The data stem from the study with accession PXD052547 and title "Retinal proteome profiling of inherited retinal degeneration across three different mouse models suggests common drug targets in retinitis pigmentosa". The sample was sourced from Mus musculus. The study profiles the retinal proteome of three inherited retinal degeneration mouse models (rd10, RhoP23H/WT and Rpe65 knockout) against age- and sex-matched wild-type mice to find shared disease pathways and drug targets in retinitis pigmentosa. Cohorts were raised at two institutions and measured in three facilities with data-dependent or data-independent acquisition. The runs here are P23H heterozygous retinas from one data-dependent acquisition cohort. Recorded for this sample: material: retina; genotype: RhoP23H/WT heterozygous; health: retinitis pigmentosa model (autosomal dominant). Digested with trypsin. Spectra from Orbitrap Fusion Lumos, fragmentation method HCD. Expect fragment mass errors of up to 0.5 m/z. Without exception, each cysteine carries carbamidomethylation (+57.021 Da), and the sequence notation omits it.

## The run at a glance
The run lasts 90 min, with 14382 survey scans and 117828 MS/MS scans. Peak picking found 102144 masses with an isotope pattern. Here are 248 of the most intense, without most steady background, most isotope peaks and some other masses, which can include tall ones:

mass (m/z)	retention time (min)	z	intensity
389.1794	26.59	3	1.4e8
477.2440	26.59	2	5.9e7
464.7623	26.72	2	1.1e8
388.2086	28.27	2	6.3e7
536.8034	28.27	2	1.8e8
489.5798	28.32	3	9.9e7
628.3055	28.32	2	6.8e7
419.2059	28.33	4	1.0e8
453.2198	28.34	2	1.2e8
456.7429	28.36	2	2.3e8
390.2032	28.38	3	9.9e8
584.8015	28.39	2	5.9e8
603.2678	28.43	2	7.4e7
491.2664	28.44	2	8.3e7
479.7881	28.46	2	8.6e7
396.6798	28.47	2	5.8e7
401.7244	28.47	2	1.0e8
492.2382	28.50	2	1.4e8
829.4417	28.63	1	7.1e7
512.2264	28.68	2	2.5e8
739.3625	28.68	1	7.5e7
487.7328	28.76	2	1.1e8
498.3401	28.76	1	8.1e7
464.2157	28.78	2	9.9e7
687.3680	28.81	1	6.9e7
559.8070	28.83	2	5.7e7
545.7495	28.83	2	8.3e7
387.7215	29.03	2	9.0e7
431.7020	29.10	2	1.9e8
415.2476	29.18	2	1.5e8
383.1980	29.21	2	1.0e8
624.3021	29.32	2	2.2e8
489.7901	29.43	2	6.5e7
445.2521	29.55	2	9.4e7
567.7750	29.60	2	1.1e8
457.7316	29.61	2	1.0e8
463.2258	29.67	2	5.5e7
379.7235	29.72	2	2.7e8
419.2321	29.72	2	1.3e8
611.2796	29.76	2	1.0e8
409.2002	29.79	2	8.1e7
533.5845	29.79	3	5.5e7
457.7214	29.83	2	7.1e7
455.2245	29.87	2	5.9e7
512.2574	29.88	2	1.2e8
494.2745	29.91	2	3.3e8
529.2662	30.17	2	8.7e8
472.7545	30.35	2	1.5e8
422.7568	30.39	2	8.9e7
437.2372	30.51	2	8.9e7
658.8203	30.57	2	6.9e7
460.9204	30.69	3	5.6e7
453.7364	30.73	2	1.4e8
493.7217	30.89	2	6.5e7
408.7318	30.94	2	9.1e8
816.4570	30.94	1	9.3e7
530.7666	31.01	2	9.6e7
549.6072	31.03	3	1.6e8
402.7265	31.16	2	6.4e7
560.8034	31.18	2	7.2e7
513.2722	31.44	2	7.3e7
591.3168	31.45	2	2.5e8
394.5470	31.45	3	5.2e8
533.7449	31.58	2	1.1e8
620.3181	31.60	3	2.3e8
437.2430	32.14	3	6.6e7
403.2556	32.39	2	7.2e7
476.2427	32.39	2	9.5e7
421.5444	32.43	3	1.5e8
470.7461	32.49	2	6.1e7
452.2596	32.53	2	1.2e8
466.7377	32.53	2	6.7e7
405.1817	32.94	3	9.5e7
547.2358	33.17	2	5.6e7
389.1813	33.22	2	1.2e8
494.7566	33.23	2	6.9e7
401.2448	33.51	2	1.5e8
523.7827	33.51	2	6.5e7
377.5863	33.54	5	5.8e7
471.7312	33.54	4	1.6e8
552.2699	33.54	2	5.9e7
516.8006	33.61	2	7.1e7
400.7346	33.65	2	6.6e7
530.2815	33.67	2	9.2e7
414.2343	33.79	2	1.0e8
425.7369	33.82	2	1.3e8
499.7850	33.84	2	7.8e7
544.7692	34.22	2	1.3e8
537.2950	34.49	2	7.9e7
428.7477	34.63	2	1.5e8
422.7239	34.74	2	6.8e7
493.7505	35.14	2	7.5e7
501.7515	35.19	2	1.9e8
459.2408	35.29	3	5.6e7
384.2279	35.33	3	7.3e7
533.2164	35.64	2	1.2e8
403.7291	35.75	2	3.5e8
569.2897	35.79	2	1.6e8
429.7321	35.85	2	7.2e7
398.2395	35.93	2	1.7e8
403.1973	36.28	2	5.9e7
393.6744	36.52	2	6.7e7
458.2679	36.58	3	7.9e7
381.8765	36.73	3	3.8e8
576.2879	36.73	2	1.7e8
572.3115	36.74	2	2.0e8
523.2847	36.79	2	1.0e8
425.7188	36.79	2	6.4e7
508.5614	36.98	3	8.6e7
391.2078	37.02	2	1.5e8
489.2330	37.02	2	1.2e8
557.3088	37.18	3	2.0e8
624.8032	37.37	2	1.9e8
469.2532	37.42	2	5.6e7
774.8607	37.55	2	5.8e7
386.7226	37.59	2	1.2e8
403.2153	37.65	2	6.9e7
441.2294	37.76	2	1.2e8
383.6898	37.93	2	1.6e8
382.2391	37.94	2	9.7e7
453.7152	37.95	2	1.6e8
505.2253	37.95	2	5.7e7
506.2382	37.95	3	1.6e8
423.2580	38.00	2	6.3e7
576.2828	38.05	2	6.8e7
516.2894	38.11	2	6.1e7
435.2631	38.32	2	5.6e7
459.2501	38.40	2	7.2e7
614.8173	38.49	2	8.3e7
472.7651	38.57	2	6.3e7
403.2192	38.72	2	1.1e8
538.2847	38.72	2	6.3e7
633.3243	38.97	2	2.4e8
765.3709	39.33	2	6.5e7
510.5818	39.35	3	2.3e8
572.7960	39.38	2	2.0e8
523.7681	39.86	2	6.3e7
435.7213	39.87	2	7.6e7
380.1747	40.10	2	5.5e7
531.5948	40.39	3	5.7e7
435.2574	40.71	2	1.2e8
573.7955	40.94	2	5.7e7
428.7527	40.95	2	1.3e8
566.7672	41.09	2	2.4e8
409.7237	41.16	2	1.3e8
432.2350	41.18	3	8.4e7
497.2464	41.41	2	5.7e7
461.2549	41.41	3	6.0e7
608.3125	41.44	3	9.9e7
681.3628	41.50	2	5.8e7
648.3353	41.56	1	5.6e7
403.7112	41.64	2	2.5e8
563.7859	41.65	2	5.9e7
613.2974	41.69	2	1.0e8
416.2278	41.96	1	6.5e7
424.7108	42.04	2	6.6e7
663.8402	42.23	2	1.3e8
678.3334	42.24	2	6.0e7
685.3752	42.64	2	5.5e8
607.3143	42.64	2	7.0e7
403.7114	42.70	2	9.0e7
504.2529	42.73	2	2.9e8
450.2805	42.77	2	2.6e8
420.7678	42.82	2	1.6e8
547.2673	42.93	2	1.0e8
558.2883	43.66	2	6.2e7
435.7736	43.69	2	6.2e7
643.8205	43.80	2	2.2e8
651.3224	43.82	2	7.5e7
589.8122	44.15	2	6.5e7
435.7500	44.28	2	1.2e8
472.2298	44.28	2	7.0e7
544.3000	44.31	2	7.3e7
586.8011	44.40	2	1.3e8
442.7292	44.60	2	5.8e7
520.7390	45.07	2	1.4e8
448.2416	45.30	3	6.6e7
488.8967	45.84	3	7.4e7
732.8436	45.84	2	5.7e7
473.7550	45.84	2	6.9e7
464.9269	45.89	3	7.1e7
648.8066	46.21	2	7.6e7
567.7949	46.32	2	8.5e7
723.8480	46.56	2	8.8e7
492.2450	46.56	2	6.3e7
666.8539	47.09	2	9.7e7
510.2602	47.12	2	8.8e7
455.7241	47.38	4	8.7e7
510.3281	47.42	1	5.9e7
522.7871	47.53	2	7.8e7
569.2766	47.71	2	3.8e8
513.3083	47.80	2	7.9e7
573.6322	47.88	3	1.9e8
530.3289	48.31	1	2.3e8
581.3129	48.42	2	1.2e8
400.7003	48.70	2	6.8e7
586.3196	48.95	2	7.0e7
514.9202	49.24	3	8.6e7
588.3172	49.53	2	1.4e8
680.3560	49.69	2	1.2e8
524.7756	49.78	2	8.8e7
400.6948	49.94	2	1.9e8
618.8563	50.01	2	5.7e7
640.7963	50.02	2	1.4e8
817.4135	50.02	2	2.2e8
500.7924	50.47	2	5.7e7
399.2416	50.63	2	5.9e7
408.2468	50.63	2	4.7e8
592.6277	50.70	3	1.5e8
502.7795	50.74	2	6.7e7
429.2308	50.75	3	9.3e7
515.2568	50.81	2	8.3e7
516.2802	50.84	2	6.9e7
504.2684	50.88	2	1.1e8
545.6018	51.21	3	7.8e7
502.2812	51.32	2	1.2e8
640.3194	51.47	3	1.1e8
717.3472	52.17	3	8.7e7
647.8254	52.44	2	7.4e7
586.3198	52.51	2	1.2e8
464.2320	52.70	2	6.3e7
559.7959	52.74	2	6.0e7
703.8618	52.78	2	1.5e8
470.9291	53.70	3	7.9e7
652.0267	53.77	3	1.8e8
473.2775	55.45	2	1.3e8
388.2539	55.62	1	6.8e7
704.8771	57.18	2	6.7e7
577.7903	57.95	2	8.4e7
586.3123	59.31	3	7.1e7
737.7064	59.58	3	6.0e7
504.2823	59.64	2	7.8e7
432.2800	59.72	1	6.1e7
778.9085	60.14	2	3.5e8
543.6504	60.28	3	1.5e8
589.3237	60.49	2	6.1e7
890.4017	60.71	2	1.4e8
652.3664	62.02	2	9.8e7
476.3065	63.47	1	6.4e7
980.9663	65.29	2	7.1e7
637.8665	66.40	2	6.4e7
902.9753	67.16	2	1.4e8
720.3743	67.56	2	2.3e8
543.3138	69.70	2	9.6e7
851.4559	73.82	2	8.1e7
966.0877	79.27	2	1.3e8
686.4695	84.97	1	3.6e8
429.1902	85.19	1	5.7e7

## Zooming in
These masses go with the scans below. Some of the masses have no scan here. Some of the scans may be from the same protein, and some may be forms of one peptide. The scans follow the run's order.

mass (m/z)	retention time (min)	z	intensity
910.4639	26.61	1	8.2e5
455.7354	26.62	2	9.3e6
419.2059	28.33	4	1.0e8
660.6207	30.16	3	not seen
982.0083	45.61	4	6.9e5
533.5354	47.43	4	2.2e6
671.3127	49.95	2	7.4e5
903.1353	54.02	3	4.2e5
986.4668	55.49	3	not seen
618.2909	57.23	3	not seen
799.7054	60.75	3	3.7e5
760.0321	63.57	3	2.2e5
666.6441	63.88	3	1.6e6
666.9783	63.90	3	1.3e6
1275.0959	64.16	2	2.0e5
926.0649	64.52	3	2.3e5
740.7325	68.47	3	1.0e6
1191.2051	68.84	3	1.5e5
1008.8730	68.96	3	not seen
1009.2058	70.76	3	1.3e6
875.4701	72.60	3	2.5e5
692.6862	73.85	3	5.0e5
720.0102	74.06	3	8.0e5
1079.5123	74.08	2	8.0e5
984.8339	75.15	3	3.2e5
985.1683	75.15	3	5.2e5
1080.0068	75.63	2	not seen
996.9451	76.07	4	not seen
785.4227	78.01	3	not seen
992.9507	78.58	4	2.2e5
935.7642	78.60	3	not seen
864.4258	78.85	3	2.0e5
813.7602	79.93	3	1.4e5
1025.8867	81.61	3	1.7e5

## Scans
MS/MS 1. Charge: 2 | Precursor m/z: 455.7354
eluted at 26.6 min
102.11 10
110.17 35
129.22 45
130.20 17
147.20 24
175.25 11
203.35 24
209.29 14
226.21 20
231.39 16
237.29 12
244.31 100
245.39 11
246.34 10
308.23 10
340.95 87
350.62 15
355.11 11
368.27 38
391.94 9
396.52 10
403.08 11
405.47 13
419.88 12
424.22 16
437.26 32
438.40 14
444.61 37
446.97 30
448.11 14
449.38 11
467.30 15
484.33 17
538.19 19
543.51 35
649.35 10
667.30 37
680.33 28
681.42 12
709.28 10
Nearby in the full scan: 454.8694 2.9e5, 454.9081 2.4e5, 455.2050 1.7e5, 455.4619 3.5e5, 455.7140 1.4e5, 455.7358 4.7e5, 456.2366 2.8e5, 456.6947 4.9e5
Peptide: TEHVAEPK
Estimated confidence: 99%
Protein: Protein MGARP (Mgarp, Q8VI64)
Ion assignments:
| m/z | ion |
|---|---|
| 147.20 | y1 |
| 244.31 | y2 |
| 444.61 | y4 |
| 543.51 | y5 |
| 680.33 | y6 |
| 340.95 | y6(2+) |
| 405.47 | y7(2+) |
| 231.39 | b2 |
| 368.27 | b3 |
| 467.30 | b4 |
| 538.19 | b5 |
| 667.30 | b6 |
| 129.22 | y1-H2O |
| 226.21 | y2-H2O |
| 449.38 | b4-H2O |
| 649.35 | b6-H2O |
| 203.35 | a2 |
| 446.97 | precursor-H2O(2+) |
| 110.17 | imm(H) |
| 681.42 | y6 M+1 |

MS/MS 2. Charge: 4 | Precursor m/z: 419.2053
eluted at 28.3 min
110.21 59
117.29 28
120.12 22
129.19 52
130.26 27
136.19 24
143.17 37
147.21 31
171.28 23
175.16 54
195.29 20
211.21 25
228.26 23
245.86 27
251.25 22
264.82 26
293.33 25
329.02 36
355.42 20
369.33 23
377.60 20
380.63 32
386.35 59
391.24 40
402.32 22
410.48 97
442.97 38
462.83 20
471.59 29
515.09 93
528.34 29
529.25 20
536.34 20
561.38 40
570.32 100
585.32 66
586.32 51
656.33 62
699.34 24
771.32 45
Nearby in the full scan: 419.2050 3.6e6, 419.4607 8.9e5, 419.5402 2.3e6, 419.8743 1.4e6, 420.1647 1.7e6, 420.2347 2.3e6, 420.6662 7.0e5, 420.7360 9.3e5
Peptide: LGGGGEGETGRGREGER
Estimated confidence: 65%
Protein: Uncharacterized protein (Q3USD0), if the peptide is right
Ion assignments:
| m/z | ion |
|---|---|
| 175.16 | y1 |
| 245.86 | y4(2+) |
| 402.32 | y11(3+) |
| 171.28 | b2 |
| 228.26 | b3 |
| 528.34 | b7 |
| 264.82 | b7(2+) |
| 329.02 | b8(2+) |
| 515.09 | b12(2+) |
| 143.17 | a2 |

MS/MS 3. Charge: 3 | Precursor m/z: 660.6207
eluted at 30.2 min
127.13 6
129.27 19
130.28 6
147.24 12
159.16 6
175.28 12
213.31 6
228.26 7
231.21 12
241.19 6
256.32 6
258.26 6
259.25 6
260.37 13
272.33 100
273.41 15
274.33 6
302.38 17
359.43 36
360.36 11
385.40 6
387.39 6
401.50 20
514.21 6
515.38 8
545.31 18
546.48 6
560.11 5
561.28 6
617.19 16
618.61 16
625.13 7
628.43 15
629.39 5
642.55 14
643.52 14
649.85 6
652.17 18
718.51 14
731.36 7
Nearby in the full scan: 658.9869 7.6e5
Peptide: EEADNSKEAEGTTTEDPR isolated at M+1
Estimated confidence: 85%
Alternative assignments: EEADN[Deamidated]SKEAEGTTTEDPR, 5%
Protein: Protein MGARP (Mgarp, Q8VI64)
Ion assignments, assuming the first:
| m/z | ion |
|---|---|
| 175.28 | y1 |
| 272.33 | y2 |
| 387.39 | y3 |
| 617.19 | y5 |
| 718.51 | y6 |
| 241.19 | b2-H2O |
| 628.43 | b6-H2O |
| 231.21 | a2 |
| 302.38 | a3 |

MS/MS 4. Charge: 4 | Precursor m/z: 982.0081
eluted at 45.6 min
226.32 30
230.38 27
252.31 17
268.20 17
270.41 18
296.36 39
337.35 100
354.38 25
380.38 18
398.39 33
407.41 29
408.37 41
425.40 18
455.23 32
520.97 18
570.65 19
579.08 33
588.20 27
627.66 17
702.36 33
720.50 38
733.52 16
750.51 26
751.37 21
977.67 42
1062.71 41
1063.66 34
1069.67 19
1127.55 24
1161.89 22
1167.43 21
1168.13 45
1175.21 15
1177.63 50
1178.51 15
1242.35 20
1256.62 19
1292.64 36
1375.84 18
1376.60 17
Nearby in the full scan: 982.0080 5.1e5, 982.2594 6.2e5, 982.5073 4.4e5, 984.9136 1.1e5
Peptide: QPQAPPTPQQTPATQTQGLPTQAQATPQHQQQHLLK isolated at M+1
Estimated confidence: 45%
Alternative assignments: QPQAPPTPQQTPATQTQ[Deamidated]GLPTQAQATPQHQQQHLLK, 15%; QPQAPPTPQ[Deamidated]QTPATQTQGLPTQAQATPQHQQQHLLK, 5%
Protein: AP2-associated protein kinase 1 (Aak1, Q3UHJ0), if the peptide is right
Ion assignments, assuming the first:
| m/z | ion |
|---|---|
| 1256.62 | y10 |
| 1062.71 | y19(2+) |
| 1375.84 | y25(2+) |
| 1167.43 | y32(3+) |
| 226.32 | b2 |
| 354.38 | b3 |
| 425.40 | b4 |
| 720.50 | b7 |
| 588.20 | b11(2+) |
| 337.35 | b3-NH3 |
| 407.41 | b4-H2O |
| 408.37 | b4-NH3 |

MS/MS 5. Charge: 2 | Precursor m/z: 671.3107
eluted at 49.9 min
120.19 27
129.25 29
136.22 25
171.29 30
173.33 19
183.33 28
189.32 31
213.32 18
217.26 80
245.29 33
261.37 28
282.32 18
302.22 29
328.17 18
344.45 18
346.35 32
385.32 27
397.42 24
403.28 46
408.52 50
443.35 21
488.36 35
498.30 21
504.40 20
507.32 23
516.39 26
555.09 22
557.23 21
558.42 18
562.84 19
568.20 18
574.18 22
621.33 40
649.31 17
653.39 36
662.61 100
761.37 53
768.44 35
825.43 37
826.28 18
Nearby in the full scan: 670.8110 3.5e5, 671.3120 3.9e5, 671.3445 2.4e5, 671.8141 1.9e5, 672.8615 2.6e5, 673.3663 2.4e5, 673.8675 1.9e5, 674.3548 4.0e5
Peptide: TDEGLGFNVM[Oxidation]GGK isolated at M+1
Estimated confidence: 90%
Protein: Protein lin-7 homolog A (Lin7a, Q8JZS0)
Ion assignments:
| m/z | ion |
|---|---|
| 261.37 | y3 |
| 408.52 | y4 |
| 507.32 | y5 |
| 621.33 | y6 |
| 768.44 | y7 |
| 825.43 | y8 |
| 562.84 | y11(2+) |
| 217.26 | b2 |
| 346.35 | b3 |
| 403.28 | b4 |
| 516.39 | b5 |
| 129.25 | y1-H2O |
| 328.17 | b3-H2O |
| 385.32 | b4-H2O |
| 189.32 | a2 |
| 488.36 | a5 |
| 498.30 | b5-H2O or y10(2+) |
| 120.19 | imm(F) |
| 826.28 | y8 M+1 |

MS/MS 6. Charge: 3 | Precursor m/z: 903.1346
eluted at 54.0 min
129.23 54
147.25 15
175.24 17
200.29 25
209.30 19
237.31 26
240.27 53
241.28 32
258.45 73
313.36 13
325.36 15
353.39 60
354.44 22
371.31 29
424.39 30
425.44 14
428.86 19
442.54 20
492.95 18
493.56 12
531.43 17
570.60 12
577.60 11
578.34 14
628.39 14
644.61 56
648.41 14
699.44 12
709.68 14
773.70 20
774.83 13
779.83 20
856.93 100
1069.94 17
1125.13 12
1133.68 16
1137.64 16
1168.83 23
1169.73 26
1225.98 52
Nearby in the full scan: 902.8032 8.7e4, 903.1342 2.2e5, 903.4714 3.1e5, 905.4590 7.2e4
Peptide: EQLAQQQVHVEM[Oxidation]DVAKPDLTAALR isolated at M+1
Estimated confidence: 45%
Alternative assignments: EQLAQQ[Deamidated]QVHVEM[Oxidation]DVAKPDLTAALR, 30%; EQLAQQQ[Deamidated]VHVEM[Oxidation]DVAKPDLTAALR, 10%
Protein: Glial fibrillary acidic protein (Gfap, P03995), if the peptide is right
Ion assignments, assuming the first:
| m/z | ion |
|---|---|
| 175.24 | y1 |
| 531.43 | y5 |
| 644.61 | y6 |
| 856.93 | y8 |
| 428.86 | y8(2+) |
| 492.95 | y9(2+) |
| 578.34 | y11(2+) |
| 773.70 | y14(2+) |
| 1168.83 | y21(2+) |
| 779.83 | y21(3+) |
| 258.45 | b2 |
| 371.31 | b3 |
| 442.54 | b4 |
| 570.60 | b5 |
| 240.27 | b2-H2O |
| 353.39 | b3-H2O |
| 424.39 | y12(3+) or b4-H2O |

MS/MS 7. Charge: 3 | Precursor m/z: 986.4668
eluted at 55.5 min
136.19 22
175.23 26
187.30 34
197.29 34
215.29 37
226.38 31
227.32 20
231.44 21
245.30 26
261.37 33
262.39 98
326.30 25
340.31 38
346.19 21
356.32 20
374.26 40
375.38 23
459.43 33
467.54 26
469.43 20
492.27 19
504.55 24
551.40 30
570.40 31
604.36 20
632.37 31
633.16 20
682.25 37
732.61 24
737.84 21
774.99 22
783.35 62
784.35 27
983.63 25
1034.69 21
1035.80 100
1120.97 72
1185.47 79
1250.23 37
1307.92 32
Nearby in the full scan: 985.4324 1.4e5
Peptide: LTEDEEGNPQLQQ[Deamidated]HQLITVTMSSDSR
Estimated confidence: 30%
Alternative assignments: LTEDEEGNPQLQ[Deamidated]QHQLITVTMSSDSR, 25%; LTEDEEGNPQ[Deamidated]LQQHQLITVTMSSDSR, 20%; LTEDEEGN[Deamidated]PQLQQHQLITVTMSSDSR, 15%
Protein: Pyruvate dehydrogenase protein X component, mitochondrial (Pdhx, Q8BKZ9)
Ion assignments, assuming the first:
| m/z | ion |
|---|---|
| 175.23 | y1 |
| 262.39 | y2 |
| 551.40 | y5 |
| 682.25 | y6 |
| 783.35 | y7 |
| 983.63 | y9 |
| 737.84 | y13(2+) |
| 1035.80 | y18(2+) |
| 1120.97 | y20(2+) |
| 1185.47 | y21(2+) |
| 1250.23 | y22(2+) |
| 1307.92 | y23(2+) |
| 215.29 | b2 |
| 459.43 | b4 |
| 245.30 | y2-NH3 |
| 197.29 | b2-H2O |
| 326.30 | b3-H2O |
| 570.40 | b5-H2O |
| 187.30 | a2 |
| 784.35 | y7 M+1 |

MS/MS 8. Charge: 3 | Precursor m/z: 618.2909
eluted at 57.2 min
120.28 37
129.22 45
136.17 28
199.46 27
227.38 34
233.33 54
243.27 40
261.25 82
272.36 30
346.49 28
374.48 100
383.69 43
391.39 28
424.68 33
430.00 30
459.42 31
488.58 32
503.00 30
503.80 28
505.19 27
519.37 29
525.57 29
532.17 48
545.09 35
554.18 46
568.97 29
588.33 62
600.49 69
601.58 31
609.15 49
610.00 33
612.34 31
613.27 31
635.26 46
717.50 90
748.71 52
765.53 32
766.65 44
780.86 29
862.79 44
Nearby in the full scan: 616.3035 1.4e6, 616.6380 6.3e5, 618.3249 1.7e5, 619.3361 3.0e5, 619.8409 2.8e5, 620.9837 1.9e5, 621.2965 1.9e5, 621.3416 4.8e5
Peptide: FKDEDLQEMEELAQK
Estimated confidence: 99%
Protein: MAGUK p55 subfamily member 4 (Mpp4, Q6P7F1)
Ion assignments:
| m/z | ion |
|---|---|
| 346.49 | y3 |
| 459.42 | y4 |
| 588.33 | y5 |
| 717.50 | y6 |
| 424.68 | y7(2+) |
| 391.39 | b3 |
| 635.26 | b5 |
| 568.97 | b9(2+) |
| 129.22 | y1-H2O |
| 120.28 | imm(F) |

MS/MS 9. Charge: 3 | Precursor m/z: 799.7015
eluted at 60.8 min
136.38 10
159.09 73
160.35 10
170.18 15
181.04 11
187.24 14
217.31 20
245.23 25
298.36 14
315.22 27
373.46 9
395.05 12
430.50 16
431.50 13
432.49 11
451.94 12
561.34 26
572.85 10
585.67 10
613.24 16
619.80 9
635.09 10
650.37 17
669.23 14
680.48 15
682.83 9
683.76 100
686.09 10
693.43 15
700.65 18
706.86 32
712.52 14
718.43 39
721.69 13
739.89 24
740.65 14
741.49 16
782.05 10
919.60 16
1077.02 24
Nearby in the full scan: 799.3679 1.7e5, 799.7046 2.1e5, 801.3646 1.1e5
Peptide: DEWQDEDLPRPLPEDTGVER isolated at M+1
Estimated confidence: 35%
Alternative assignments: DEWQ[Deamidated]DEDLPRPLPEDTGVER, 25%
Protein: Caytaxin (Atcay, Q8BHE3), if the peptide is right
Ion assignments, assuming the first:
| m/z | ion |
|---|---|
| 561.34 | y5 |
| 451.94 | y8(2+) |
| 635.09 | y11(2+) |
| 683.76 | y12(2+) |
| 739.89 | y13(2+) |
| 919.60 | y16(2+) |
| 718.43 | y18(3+) |
| 245.23 | b2 |
| 159.09 | imm(W) |

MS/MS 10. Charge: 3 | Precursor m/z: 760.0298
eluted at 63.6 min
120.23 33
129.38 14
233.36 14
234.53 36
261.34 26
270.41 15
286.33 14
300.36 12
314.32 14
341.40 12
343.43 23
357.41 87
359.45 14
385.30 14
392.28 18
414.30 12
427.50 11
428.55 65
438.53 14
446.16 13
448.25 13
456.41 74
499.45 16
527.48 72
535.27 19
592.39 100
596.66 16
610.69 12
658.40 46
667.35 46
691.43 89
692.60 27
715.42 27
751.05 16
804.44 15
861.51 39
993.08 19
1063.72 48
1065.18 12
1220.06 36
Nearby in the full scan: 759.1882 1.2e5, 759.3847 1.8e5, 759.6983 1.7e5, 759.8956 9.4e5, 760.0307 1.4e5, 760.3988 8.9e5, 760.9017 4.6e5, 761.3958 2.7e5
Peptide: GARERFSQSAEDPSSSHMGIK isolated at M+1
Estimated confidence: 45%
Protein: Seminal vesicle secretory protein 5 (Svs5, P30933), if the peptide is right
Ion assignments:
| m/z | ion |
|---|---|
| 448.25 | y4 |
| 414.30 | b4 |
| 359.45 | b6(2+) |
| 804.44 | b7 |
| 751.05 | b14-H2O(2+) |
| 610.69 | b11(2+) or b17(3+) |
| 120.23 | imm(F) |

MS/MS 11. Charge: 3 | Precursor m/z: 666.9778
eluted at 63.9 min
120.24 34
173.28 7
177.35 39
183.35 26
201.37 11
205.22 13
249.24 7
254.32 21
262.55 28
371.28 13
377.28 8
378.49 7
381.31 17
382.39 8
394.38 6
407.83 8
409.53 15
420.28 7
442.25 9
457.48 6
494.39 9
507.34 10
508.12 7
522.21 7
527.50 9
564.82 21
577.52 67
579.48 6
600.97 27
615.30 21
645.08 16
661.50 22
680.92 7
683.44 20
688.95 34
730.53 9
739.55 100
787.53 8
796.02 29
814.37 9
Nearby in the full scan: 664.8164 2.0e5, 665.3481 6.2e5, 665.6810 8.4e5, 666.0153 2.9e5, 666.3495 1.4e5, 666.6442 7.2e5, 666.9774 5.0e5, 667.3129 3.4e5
Peptide: GFGFITFTN[Deamidated]PEHASDAMR
Estimated confidence: 85%
Protein: RNA-binding protein 3 (Rbm3, O89086)
Ion assignments:
| m/z | ion |
|---|---|
| 579.48 | y5 |
| 787.53 | y7 |
| 394.38 | y7(2+) |
| 507.34 | y9(2+) |
| 564.82 | y10(2+) |
| 688.95 | y12(2+) |
| 739.55 | y13(2+) |
| 796.02 | y14(2+) |
| 205.22 | b2 |
| 262.55 | b3 |
| 409.53 | b4 |
| 730.53 | y13-H2O(2+) |
| 177.35 | a2 |
| 377.28 | y3 or y10(3+) |
| 120.24 | imm(F) |

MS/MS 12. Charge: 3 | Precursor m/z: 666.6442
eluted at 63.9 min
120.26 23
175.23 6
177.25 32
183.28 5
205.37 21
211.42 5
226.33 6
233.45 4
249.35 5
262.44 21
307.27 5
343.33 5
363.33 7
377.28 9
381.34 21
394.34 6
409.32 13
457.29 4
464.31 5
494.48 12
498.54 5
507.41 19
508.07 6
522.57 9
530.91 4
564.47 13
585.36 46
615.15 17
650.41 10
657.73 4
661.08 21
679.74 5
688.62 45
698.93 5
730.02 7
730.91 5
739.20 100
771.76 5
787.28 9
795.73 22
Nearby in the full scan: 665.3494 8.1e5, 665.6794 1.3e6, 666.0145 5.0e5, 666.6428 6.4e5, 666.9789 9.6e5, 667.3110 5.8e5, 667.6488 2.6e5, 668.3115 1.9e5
Compared with scan 11, the neutral mass is about 1.00 Da lighter. Recurring here: scan 11's b4, y7, y7(2+), y9(2+), y10(2+), y12(2+), y13(2+) and y14(2+).
Peptide: GFGFITFTNPEHASDAMR
Estimated confidence: 99%
Protein: RNA-binding protein 3 (Rbm3, O89086)
Ion assignments:
| m/z | ion |
|---|---|
| 175.23 | y1 |
| 377.28 | y3 |
| 650.41 | y6 |
| 787.28 | y7 |
| 394.34 | y7(2+) |
| 507.41 | y9(2+) |
| 564.47 | y10(2+) |
| 615.15 | y11(2+) |
| 688.62 | y12(2+) |
| 739.20 | y13(2+) |
| 795.73 | y14(2+) |
| 530.91 | y14(3+) |
| 409.32 | b4 |
| 522.57 | b5 |
| 730.02 | y13-H2O(2+) |
| 177.25 | a2 |
| 381.34 | a4 |
| 494.48 | a5 |
| 205.37 | b2 or b4(2+) |
| 661.08 | precursor-H2O(3+) |
| 120.26 | imm(F) |

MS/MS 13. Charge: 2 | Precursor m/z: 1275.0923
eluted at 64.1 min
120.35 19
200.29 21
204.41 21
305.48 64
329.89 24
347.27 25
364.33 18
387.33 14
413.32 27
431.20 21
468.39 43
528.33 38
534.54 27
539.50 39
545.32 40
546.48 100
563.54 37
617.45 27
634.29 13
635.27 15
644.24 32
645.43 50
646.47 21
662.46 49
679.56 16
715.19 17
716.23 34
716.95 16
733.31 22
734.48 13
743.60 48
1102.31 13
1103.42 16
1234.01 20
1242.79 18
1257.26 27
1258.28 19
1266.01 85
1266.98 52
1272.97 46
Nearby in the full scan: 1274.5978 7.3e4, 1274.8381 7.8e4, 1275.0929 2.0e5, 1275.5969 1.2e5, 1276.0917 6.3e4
Peptide: QAFTDVATGSLGQGLGAACGM[Oxidation]AYTGK isolated at M+1
Estimated confidence: 85%
Alternative assignments: QAFTDVATGSLGQ[Deamidated]GLGAACGM[Oxidation]AYTGK, 5%
Protein: Transketolase (Tkt, P40142)
Ion assignments, assuming the first:
| m/z | ion |
|---|---|
| 204.41 | y2 |
| 305.48 | y3 |
| 468.39 | y4 |
| 539.50 | y5 |
| 743.60 | y7 |
| 1272.97 | y13 |
| 200.29 | b2 |
| 347.27 | b3 |
| 563.54 | b5 |
| 662.46 | b6 |
| 733.31 | b7 |
| 431.20 | b4-NH3 |
| 545.32 | b5-H2O |
| 546.48 | b5-NH3 |
| 645.43 | b6-NH3 |
| 1266.01 | precursor-H2O(2+) |
| 120.35 | imm(F) |
| 646.47 | b6-NH3 M+1 |
| 734.48 | b7 M+1 |

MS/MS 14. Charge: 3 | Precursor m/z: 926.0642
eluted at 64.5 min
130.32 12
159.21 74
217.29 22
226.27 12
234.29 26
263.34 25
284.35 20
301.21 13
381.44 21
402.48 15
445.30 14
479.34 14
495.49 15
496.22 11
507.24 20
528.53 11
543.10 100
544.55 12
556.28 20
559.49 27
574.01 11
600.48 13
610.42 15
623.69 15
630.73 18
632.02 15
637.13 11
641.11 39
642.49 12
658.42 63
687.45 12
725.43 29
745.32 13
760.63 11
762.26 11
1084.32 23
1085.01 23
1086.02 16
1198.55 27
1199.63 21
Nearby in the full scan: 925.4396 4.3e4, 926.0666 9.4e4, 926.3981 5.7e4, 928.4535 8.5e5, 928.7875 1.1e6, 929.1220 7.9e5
Peptide: TSQQNVSNASEGSTWNPFDDDNFSK isolated at M+1
Estimated confidence: 75%
Alternative assignments: TSQQNVSNASEGSTWN[Deamidated]PFDDDNFSK, 5%
Protein: AP2-associated protein kinase 1 (Aak1, Q3UHJ0)
Ion assignments, assuming the first:
| m/z | ion |
|---|---|
| 234.29 | y2 |
| 381.44 | y3 |
| 495.49 | y4 |
| 610.42 | y5 |
| 725.43 | y6 |
| 543.10 | y9(2+) |
| 1198.55 | y10 |
| 445.30 | b4 |
| 559.49 | b5 |
| 658.42 | b6 |
| 745.32 | b7 |
| 574.01 | b11(2+) |
| 217.29 | y2-NH3 |
| 637.13 | b13-H2O(2+) |
| 687.45 | b14-H2O(2+) |
| 159.21 | imm(W) |
| 1199.63 | y10 M+1 |

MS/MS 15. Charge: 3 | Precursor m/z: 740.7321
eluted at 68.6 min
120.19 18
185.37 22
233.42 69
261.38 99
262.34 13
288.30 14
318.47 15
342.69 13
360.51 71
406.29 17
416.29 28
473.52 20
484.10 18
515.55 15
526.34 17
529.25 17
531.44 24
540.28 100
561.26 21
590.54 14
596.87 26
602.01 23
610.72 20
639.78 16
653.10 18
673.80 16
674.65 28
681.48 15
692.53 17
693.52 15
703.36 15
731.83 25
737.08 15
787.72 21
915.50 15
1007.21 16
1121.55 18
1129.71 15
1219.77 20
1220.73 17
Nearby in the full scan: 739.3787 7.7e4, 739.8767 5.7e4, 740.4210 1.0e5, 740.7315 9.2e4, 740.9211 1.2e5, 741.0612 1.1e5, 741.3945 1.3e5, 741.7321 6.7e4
Peptide: GHLDNISNNLLIGAINIENGK isolated at M+1
Estimated confidence: 20%
Alternative assignments: GHLDNISN[Deamidated]NLLIGAINIENGK, 10%; GHLDNISNN[Deamidated]LLIGAINIENGK, 5%; GHLDN[Deamidated]ISNNLLIGAINIENGK, 5%
Protein: Aconitate hydratase, mitochondrial (Aco2, Q99KI0), if the peptide is right
Ion assignments, assuming the first:
| m/z | ion |
|---|---|
| 915.50 | y9 |
| 653.10 | b12(2+) |
| 681.48 | b13(2+) |
| 360.51 | b7-H2O(2+) or b10(3+) |

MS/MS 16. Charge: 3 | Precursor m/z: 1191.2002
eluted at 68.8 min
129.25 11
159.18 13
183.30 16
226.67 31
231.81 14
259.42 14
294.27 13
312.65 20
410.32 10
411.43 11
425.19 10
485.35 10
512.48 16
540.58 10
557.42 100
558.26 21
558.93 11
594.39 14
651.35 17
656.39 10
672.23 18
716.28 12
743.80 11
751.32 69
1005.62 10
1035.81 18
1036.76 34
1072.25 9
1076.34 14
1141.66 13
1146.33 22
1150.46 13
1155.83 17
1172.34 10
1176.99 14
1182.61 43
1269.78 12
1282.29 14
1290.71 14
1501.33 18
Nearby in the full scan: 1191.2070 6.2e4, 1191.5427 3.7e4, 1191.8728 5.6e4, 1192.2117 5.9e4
Peptide: KFCASGPYGGEDCPQ[Deamidated]WMVPITISTSEDPNQAK
Estimated confidence: 25%
Alternative assignments: KFCASGPYGGEDCPQWMVPITISTSEDPNQAK isolated at M+1, 15%
Protein: Puromycin-sensitive aminopeptidase (Npepps, Q11011), if the peptide is right
Ion assignments, assuming the first:
| m/z | ion |
|---|---|
| 557.42 | y5 |
| 672.23 | y6 |
| 1290.71 | y12 |
| 751.32 | y14(2+) |
| 1072.25 | y19(2+) |
| 594.39 | b5 |
| 651.35 | b6 |
| 1269.78 | b12 |
| 1036.76 | b18(2+) |
| 1141.66 | b20(2+) |
| 129.25 | y1-H2O |
| 159.18 | imm(W) |
| 558.26 | y5 M+1 |

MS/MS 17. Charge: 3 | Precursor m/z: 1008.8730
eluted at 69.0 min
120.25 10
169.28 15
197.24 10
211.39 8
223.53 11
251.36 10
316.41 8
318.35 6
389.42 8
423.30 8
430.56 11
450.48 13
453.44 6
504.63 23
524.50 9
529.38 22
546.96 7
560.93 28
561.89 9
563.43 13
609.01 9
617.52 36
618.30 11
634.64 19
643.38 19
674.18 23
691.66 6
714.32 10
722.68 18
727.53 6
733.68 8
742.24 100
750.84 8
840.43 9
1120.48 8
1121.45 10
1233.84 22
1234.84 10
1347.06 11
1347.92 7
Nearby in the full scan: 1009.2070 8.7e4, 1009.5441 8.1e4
Peptide: HIAQLAGNSDLILPVPAFNVINGGSHAGNK
Estimated confidence: 90%
Protein: Gamma-enolase (Eno2, P17183)
Ion assignments:
| m/z | ion |
|---|---|
| 318.35 | y3 |
| 389.42 | y4 |
| 727.53 | y8 |
| 742.24 | y15(2+) |
| 840.43 | y17(2+) |
| 251.36 | b2 |
| 450.48 | b4 |
| 563.43 | b5 |
| 634.64 | b6 |
| 691.66 | b7 |
| 504.63 | b10(2+) |
| 1233.84 | b12 |
| 1347.06 | b13 |
| 674.18 | b13(2+) |
| 722.68 | b14(2+) |
| 223.53 | a2 |
| 617.52 | b12(2+) or b6-NH3 |
| 120.25 | imm(F) |
| 1234.84 | b12 M+1 |
| 1347.92 | b13 M+1 |

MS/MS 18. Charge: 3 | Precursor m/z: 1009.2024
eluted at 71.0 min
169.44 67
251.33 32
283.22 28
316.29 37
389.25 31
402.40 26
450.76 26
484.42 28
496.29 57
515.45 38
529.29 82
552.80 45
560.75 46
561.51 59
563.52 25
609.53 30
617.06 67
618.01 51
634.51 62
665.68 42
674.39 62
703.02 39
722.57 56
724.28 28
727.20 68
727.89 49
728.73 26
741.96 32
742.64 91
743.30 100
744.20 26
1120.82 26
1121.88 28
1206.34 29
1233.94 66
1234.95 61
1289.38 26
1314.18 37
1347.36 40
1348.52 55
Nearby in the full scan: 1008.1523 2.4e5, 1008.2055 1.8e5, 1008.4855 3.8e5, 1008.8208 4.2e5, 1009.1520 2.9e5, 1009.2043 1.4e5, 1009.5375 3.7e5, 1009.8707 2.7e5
Peptide: HIAQLAGNSDLILPVPAFNVIN[Deamidated]GGSHAGNK
Estimated confidence: 45%
Alternative assignments: HIAQLAGN[Deamidated]SDLILPVPAFNVINGGSHAGNK, 20%; HIAQLAGNSDLILPVPAFNVINGGSHAGNK isolated at M+1, 10%; HIAQLAGNSDLILPVPAFN[Deamidated]VINGGSHAGNK, 5%
Protein: Gamma-enolase (Eno2, P17183), if the peptide is right
Ion assignments, assuming the first:
| m/z | ion |
|---|---|
| 389.25 | y4 |
| 727.20 | y8 |
| 742.64 | y15(2+) |
| 251.33 | b2 |
| 563.52 | b5 |
| 634.51 | b6 |
| 1120.82 | b11 |
| 1233.94 | b12 |
| 722.57 | b14(2+) |
| 560.75 | y17(3+) or b11(2+) |
| 1234.95 | b12 M+1 |

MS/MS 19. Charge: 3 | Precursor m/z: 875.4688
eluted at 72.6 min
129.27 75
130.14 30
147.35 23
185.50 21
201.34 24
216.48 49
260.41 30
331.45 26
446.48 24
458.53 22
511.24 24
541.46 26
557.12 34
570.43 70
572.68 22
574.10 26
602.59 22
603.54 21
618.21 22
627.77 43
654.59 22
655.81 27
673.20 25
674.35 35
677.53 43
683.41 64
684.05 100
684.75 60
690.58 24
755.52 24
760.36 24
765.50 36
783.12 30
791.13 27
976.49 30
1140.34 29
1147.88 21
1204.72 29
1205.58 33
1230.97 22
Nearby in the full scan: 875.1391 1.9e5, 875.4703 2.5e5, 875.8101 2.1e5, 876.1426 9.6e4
Peptide: SKDDQVTVIGAGVTLHEALAAAESLK isolated at M+1
Estimated confidence: 55%
Protein: Transketolase (Tkt, P40142), if the peptide is right
Ion assignments:
| m/z | ion |
|---|---|
| 147.35 | y1 |
| 260.41 | y2 |
| 570.43 | y11(2+) |
| 677.53 | y13(2+) |
| 755.52 | y15(2+) |
| 791.13 | y16(2+) |
| 976.49 | y20(2+) |
| 765.50 | y23(3+) |
| 1204.72 | y24(2+) |
| 216.48 | b2 |
| 331.45 | b3 |
| 446.48 | b4 |
| 129.27 | y1-H2O |
| 458.53 | y4-H2O |

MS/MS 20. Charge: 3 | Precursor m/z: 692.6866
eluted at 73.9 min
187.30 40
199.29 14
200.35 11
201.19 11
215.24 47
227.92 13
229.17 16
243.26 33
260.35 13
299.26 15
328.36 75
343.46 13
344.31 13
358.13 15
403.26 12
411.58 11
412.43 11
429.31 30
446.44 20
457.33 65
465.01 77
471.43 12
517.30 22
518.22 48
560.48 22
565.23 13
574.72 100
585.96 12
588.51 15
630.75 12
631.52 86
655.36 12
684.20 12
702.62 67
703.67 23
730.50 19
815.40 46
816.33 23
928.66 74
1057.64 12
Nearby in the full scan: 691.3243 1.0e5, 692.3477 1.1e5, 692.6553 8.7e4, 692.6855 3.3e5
Peptide: TIQQCCENILLNAAWLK isolated at M+1
Estimated confidence: 85%
Protein: Puromycin-sensitive aminopeptidase (Npepps, Q11011)
Ion assignments:
| m/z | ion |
|---|---|
| 260.35 | y2 |
| 446.44 | y3 |
| 517.30 | y4 |
| 588.51 | y5 |
| 702.62 | y6 |
| 928.66 | y8 |
| 465.01 | y8(2+) |
| 215.24 | b2 |
| 343.46 | b3 |
| 471.43 | b4 |
| 574.72 | b9(2+) |
| 815.40 | b14(2+) |
| 243.26 | y2-NH3 |
| 187.30 | a2 |
| 703.67 | y6 M+1 |

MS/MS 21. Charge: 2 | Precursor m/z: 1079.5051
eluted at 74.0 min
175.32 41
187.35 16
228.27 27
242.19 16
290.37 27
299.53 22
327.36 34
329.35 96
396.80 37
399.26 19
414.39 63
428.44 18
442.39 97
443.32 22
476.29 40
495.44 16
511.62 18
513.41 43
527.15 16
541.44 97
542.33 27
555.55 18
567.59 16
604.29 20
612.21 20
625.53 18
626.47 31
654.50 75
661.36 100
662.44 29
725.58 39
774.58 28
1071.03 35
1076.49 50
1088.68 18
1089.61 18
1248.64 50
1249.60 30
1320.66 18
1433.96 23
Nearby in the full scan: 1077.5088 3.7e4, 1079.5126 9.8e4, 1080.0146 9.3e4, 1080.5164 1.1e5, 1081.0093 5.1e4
Peptide: DVGGIVLANACGPCIGQWDR
Estimated confidence: 90%
Protein: Aconitate hydratase, mitochondrial (Aco2, Q99KI0)
Ion assignments:
| m/z | ion |
|---|---|
| 175.32 | y1 |
| 290.37 | y2 |
| 476.29 | y3 |
| 604.29 | y4 |
| 661.36 | y5 |
| 774.58 | y6 |
| 1088.68 | y9 |
| 1248.64 | y10 |
| 329.35 | b4 |
| 442.39 | b5 |
| 541.44 | b6 |
| 654.50 | b7 |
| 725.58 | b8 |
| 187.35 | a2 |
| 414.39 | a5 |
| 513.41 | a6 |
| 443.32 | b5 M+1 |
| 542.33 | b6 M+1 |
| 662.44 | y5 M+1 |
| 1249.60 | y10 M+1 |

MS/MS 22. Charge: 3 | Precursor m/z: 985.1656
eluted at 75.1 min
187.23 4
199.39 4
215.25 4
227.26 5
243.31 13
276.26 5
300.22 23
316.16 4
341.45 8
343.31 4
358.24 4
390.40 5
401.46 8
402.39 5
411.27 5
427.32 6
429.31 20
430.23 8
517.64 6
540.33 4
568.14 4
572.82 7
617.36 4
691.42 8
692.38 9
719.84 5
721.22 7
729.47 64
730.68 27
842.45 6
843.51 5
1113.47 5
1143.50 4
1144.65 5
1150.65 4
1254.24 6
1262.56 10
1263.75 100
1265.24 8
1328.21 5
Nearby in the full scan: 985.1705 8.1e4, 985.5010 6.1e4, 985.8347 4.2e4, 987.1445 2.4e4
Peptide: ADLEPESFRPNLSDPSELLLPDQIEK isolated at M+1
Estimated confidence: 85%
Protein: Oxidation resistance protein 1 (Oxr1, Q4KMM3)
Ion assignments:
| m/z | ion |
|---|---|
| 276.26 | y2 |
| 729.47 | y6 |
| 842.45 | y7 |
| 691.42 | y12(2+) |
| 1262.56 | y22(2+) |
| 187.23 | b2 |
| 300.22 | b3 |
| 429.31 | b4 |
| 411.27 | b4-H2O |
| 430.23 | b4 M+1 |

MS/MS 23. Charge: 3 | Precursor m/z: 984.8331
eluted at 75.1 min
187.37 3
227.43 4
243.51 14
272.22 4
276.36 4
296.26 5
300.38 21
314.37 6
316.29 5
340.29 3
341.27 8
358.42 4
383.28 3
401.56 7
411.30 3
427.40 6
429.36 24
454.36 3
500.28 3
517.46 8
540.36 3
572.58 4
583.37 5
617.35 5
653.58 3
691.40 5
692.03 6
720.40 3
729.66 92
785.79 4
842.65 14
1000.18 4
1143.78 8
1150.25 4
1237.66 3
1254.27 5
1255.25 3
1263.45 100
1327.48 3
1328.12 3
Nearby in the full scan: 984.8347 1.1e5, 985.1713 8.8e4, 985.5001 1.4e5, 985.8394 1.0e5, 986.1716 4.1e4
Peptide: ADLEPESFRPNLSDPSELLLPDQIEK
Estimated confidence: 90%
Protein: Oxidation resistance protein 1 (Oxr1, Q4KMM3)
Ion assignments:
| m/z | ion |
|---|---|
| 276.36 | y2 |
| 517.46 | y4 |
| 842.65 | y7 |
| 1327.48 | y23(2+) |
| 187.37 | b2 |
| 300.38 | b3 |
| 429.36 | b4 |
| 411.30 | b4-H2O |

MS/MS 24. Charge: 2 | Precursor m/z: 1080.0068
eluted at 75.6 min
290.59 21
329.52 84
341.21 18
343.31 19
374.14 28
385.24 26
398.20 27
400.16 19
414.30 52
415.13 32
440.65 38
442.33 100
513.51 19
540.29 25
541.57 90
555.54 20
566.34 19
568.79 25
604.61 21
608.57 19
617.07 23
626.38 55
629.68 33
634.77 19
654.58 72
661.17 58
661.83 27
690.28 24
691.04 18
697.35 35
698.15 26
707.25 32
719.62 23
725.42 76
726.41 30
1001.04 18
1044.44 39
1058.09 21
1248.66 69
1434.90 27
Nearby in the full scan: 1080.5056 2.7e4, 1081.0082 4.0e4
Peptide: no confident match

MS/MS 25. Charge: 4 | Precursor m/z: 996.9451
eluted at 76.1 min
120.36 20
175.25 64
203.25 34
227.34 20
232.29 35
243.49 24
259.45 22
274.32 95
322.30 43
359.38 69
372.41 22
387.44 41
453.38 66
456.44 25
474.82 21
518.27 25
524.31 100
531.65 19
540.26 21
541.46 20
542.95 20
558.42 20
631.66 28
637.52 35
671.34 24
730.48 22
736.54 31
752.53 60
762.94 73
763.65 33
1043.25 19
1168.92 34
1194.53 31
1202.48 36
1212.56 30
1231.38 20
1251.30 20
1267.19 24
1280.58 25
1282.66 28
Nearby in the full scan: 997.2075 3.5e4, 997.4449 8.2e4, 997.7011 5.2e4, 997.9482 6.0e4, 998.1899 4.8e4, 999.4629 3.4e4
Peptide: MAAISESNINLCGSHCGVSIGEDGPSQM[Oxidation]ALEDLAMFR isolated at M+1
Estimated confidence: 25%
Alternative assignments: MAAISESN[Deamidated]INLCGSHCGVSIGEDGPSQM[Oxidation]ALEDLAMFR, 25%; MAAISESNIN[Deamidated]LCGSHCGVSIGEDGPSQM[Oxidation]ALEDLAMFR, 25%; MAAISESNINLCGSHCGVSIGEDGPSQ[Deamidated]M[Oxidation]ALEDLAMFR, 10%
Protein: Transketolase (Tkt, P40142)
Ion assignments, assuming the first:
| m/z | ion |
|---|---|
| 175.25 | y1 |
| 322.30 | y2 |
| 453.38 | y3 |
| 227.34 | y3(2+) |
| 524.31 | y4 |
| 637.52 | y5 |
| 752.53 | y6 |
| 762.94 | y13(2+) |
| 203.25 | b2 |
| 274.32 | b3 |
| 387.44 | b4 |
| 1202.48 | b23(2+) |
| 456.44 | b5-H2O |
| 359.38 | a4 |
| 120.36 | imm(F) |

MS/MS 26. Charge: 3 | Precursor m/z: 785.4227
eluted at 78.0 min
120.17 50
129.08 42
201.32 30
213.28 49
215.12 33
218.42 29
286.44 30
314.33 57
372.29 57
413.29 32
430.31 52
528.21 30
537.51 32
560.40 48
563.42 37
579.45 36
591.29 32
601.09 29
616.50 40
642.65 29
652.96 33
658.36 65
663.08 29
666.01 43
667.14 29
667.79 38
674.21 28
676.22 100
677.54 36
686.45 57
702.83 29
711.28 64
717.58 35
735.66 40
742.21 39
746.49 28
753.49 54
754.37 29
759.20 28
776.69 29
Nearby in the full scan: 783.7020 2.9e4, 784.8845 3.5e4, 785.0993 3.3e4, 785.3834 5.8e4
Peptide: no reliable match

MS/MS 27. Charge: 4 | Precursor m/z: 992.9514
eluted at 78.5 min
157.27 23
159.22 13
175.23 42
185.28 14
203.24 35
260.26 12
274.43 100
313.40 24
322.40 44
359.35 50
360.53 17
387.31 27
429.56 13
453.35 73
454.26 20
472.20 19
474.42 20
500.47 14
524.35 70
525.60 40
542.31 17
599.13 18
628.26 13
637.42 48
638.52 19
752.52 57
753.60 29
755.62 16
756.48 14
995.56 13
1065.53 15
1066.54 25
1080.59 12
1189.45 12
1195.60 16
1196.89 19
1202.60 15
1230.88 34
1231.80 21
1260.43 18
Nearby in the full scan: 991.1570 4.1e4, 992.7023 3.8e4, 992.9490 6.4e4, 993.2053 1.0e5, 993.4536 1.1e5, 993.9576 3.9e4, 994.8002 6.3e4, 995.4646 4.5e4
Peptide: MAAISESNINLCGSHCGVSIGEDGPSQMALEDLAMFR isolated at M+1
Estimated confidence: 55%
Alternative assignments: MAAISESN[Deamidated]INLCGSHCGVSIGEDGPSQMALEDLAMFR, 10%; MAAISESNIN[Deamidated]LCGSHCGVSIGEDGPSQMALEDLAMFR, 10%
Protein: Transketolase (Tkt, P40142), if the peptide is right
Ion assignments, assuming the first:
| m/z | ion |
|---|---|
| 175.23 | y1 |
| 322.40 | y2 |
| 453.35 | y3 |
| 524.35 | y4 |
| 637.42 | y5 |
| 752.52 | y6 |
| 1065.53 | y9 |
| 1196.89 | y10 |
| 599.13 | y10(2+) |
| 203.24 | b2 |
| 274.43 | b3 |
| 387.31 | b4 |
| 474.42 | b5 |
| 1230.88 | b24(2+) |
| 157.27 | y1-H2O |
| 359.35 | a4 |
| 454.26 | y3 M+1 |
| 638.52 | y5 M+1 |
| 753.60 | y6 M+1 |

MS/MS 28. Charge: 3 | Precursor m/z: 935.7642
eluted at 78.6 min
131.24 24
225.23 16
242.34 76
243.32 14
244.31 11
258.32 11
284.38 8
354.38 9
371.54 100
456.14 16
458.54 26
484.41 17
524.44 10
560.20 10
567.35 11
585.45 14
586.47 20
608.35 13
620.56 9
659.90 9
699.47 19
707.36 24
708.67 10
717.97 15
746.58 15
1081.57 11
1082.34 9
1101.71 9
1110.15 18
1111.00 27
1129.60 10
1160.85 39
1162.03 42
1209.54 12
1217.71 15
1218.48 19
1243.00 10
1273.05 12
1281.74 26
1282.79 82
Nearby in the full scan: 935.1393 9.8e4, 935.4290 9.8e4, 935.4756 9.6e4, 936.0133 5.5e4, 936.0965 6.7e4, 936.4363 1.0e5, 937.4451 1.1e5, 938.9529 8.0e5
Peptide: AIHMALDCCGIAGPLEQFISDTCPK isolated at M+1
Estimated confidence: 35%
Alternative assignments: AIHMALDCCGIAGPLEQ[Deamidated]FISDTCPK, 10%
Protein: CD9 antigen (Cd9, P40240), if the peptide is right
Ion assignments, assuming the first:
| m/z | ion |
|---|---|
| 707.36 | y6 |
| 354.38 | y6(2+) |
| 484.41 | y8(2+) |
| 717.97 | y12(2+) |
| 746.58 | y13(2+) |
| 524.44 | b5 |
| 1129.60 | b10 |

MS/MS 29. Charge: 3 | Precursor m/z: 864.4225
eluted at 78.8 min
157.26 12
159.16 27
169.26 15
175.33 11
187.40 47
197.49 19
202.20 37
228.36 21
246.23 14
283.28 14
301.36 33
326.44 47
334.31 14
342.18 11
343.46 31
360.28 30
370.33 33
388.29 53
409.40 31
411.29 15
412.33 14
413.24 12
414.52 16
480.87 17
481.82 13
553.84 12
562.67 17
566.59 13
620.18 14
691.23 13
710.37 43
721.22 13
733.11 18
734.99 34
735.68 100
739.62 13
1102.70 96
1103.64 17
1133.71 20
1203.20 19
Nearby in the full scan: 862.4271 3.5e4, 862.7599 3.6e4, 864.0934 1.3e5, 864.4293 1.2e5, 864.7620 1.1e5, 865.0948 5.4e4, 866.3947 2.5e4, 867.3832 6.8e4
Peptide: GENSPVEIN[Deamidated]SVLLDYHLWDYAR
Estimated confidence: 60%
Alternative assignments: GENSPVEINSVLLDYHLWDYAR isolated at M+1, 10%
Protein: Queuosine 5'-phosphate N-glycosylase/hydrolase (QNG1, G3X8U3), if the peptide is right
Ion assignments, assuming the first:
| m/z | ion |
|---|---|
| 175.33 | y1 |
| 246.23 | y2 |
| 409.40 | y3 |
| 710.37 | y5 |
| 480.87 | y7(2+) |
| 562.67 | y8(2+) |
| 620.18 | y9(2+) |
| 733.11 | y11(2+) |
| 1102.70 | y18(2+) |
| 1203.20 | y20(2+) |
| 187.40 | b2 |
| 301.36 | b3 |
| 388.29 | b4 |
| 734.99 | b14(2+) |
| 157.26 | y1-H2O |
| 228.36 | y2-H2O |
| 169.26 | b2-H2O |
| 283.28 | b3-H2O |
| 370.33 | b4-H2O |
| 360.28 | a4 |
| 159.16 | imm(W) |

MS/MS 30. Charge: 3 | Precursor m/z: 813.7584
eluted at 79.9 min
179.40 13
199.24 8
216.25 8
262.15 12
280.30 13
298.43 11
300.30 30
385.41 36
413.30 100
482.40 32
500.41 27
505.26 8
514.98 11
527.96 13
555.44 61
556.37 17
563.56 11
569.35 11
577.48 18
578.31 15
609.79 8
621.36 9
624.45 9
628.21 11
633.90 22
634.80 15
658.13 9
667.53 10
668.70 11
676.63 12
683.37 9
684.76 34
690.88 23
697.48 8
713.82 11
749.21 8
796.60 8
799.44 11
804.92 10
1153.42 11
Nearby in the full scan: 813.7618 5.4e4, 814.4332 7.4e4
Peptide: FHGILDQGEGVLIIFDEPPVDK isolated at M+1
Estimated confidence: 85%
Protein: 26S proteasome non-ATPase regulatory subunit 11 (Psmd11, Q8BG32)
Ion assignments:
| m/z | ion |
|---|---|
| 262.15 | y2 |
| 555.44 | y5 |
| 799.44 | y7 |
| 683.37 | b6 |
| 527.96 | b10(2+) |
| 1153.42 | b11 |
| 577.48 | b11(2+) |
| 633.90 | b12(2+) |
| 684.76 | y6 or y12-NH3(2+) |
| 556.37 | y5 M+1 |

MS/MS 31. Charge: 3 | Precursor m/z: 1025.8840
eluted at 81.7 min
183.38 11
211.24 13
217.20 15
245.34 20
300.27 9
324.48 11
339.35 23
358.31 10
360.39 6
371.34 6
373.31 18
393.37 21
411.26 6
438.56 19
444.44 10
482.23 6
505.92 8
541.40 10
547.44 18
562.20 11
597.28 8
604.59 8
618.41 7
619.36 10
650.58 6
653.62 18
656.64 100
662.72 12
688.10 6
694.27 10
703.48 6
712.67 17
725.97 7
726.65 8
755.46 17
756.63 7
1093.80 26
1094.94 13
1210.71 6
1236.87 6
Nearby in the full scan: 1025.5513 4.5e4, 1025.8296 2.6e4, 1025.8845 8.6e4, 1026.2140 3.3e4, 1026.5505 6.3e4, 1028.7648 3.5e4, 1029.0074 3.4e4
Peptide: KGGQAVDSGIPLLSVSDPFIPLQVPDAPEK isolated at M+1
Estimated confidence: 85%
Protein: AP2-associated protein kinase 1 (Aak1, Q3UHJ0)
Ion assignments:
| m/z | ion |
|---|---|
| 373.31 | y3 |
| 444.44 | y4 |
| 1093.80 | y10 |
| 547.44 | y10(2+) |
| 725.97 | y13(2+) |
| 371.34 | b4 |
| 505.92 | b11(2+) |
| 1236.87 | b13 |
| 662.72 | b14(2+) |
| 541.40 | b6 or y5-H2O |
| 656.64 | y6 or b7 |
| 755.46 | y7 or b16(2+) |
| 1094.94 | y10 M+1 |

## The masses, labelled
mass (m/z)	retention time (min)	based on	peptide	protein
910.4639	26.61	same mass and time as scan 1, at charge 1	TEHVAEPK	Mgarp
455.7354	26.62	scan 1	TEHVAEPK	Mgarp
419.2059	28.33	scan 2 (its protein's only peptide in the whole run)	LGGGGEGETGRGREGER (uncertain)	Uncharacterized protein (Q3USD0), if the peptide is right (rests on one peptide)
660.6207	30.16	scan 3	EEADNSKEAEGTTTEDPR isolated at M+1	Mgarp
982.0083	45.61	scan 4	QPQAPPTPQQTPATQTQGLPTQAQATPQHQQQHLLK isolated at M+1 (only a guess)	Aak1, if the peptide is right
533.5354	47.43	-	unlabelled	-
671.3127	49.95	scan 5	TDEGLGFNVM[Oxidation]GGK isolated at M+1	Lin7a
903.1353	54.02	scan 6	EQLAQQQVHVEM[Oxidation]DVAKPDLTAALR isolated at M+1 (only a guess)	Gfap, if the peptide is right
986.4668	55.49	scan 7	LTEDEEGNPQLQQ[Deamidated]HQLITVTMSSDSR (site uncertain)	Pdhx
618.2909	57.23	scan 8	FKDEDLQEMEELAQK	Mpp4
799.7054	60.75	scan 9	DEWQDEDLPRPLPEDTGVER isolated at M+1 (only a guess)	Atcay, if the peptide is right
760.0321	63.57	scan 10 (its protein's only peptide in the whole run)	GARERFSQSAEDPSSSHMGIK isolated at M+1 (only a guess)	Svs5, if the peptide is right (rests on one peptide)
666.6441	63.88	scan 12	GFGFITFTNPEHASDAMR	Rbm3
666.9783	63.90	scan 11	GFGFITFTN[Deamidated]PEHASDAMR	Rbm3
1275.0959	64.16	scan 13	QAFTDVATGSLGQGLGAACGM[Oxidation]AYTGK isolated at M+1	Tkt
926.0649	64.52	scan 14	TSQQNVSNASEGSTWNPFDDDNFSK isolated at M+1 (uncertain)	Aak1
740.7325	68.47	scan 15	GHLDNISNNLLIGAINIENGK isolated at M+1 (only a guess)	Aco2, if the peptide is right
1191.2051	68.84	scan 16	KFCASGPYGGEDCPQ[Deamidated]WMVPITISTSEDPNQAK (only a guess)	Npepps, if the peptide is right
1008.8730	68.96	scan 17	HIAQLAGNSDLILPVPAFNVINGGSHAGNK	Eno2
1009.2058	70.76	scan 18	HIAQLAGNSDLILPVPAFNVIN[Deamidated]GGSHAGNK (only a guess)	Eno2, if the peptide is right
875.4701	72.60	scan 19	SKDDQVTVIGAGVTLHEALAAAESLK isolated at M+1 (uncertain)	Tkt, if the peptide is right
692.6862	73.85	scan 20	TIQQCCENILLNAAWLK isolated at M+1	Npepps
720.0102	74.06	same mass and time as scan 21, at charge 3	DVGGIVLANACGPCIGQWDR	Aco2
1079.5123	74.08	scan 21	DVGGIVLANACGPCIGQWDR	Aco2
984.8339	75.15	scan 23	ADLEPESFRPNLSDPSELLLPDQIEK	Oxr1
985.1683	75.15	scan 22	ADLEPESFRPNLSDPSELLLPDQIEK isolated at M+1	Oxr1
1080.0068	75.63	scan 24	unlabelled	-
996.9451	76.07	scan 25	MAAISESNINLCGSHCGVSIGEDGPSQM[Oxidation]ALEDLAMFR isolated at M+1 (modification uncertain)	Tkt
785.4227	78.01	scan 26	unlabelled	-
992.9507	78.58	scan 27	MAAISESNINLCGSHCGVSIGEDGPSQMALEDLAMFR isolated at M+1 (uncertain)	Tkt, if the peptide is right
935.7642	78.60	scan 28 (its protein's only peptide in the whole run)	AIHMALDCCGIAGPLEQFISDTCPK isolated at M+1 (only a guess)	Cd9, if the peptide is right (rests on one peptide)
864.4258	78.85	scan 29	GENSPVEIN[Deamidated]SVLLDYHLWDYAR (uncertain)	QNG1, if the peptide is right
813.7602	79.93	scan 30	FHGILDQGEGVLIIFDEPPVDK isolated at M+1	Psmd11
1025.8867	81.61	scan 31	KGGQAVDSGIPLLSVSDPFIPLQVPDAPEK isolated at M+1	Aak1

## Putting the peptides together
- Scans 1 and 3: 2 peptides of Protein MGARP (Mgarp, Q8VI64). These scans cover residues 75-82 and 225-242 of its 283 residues.
- Scans 13 and 25: 2 peptides of Transketolase (Tkt, P40142). These scans cover residues 115-140 and 402-438 of its 623 residues. Scans 19 and 27 may belong here too.
- Scans 14 and 31: 2 peptides of AP2-associated protein kinase 1 (Aak1, Q3UHJ0). These scans cover residues 679-703 and 759-788 of its 959 residues. Scan 4 may belong here too.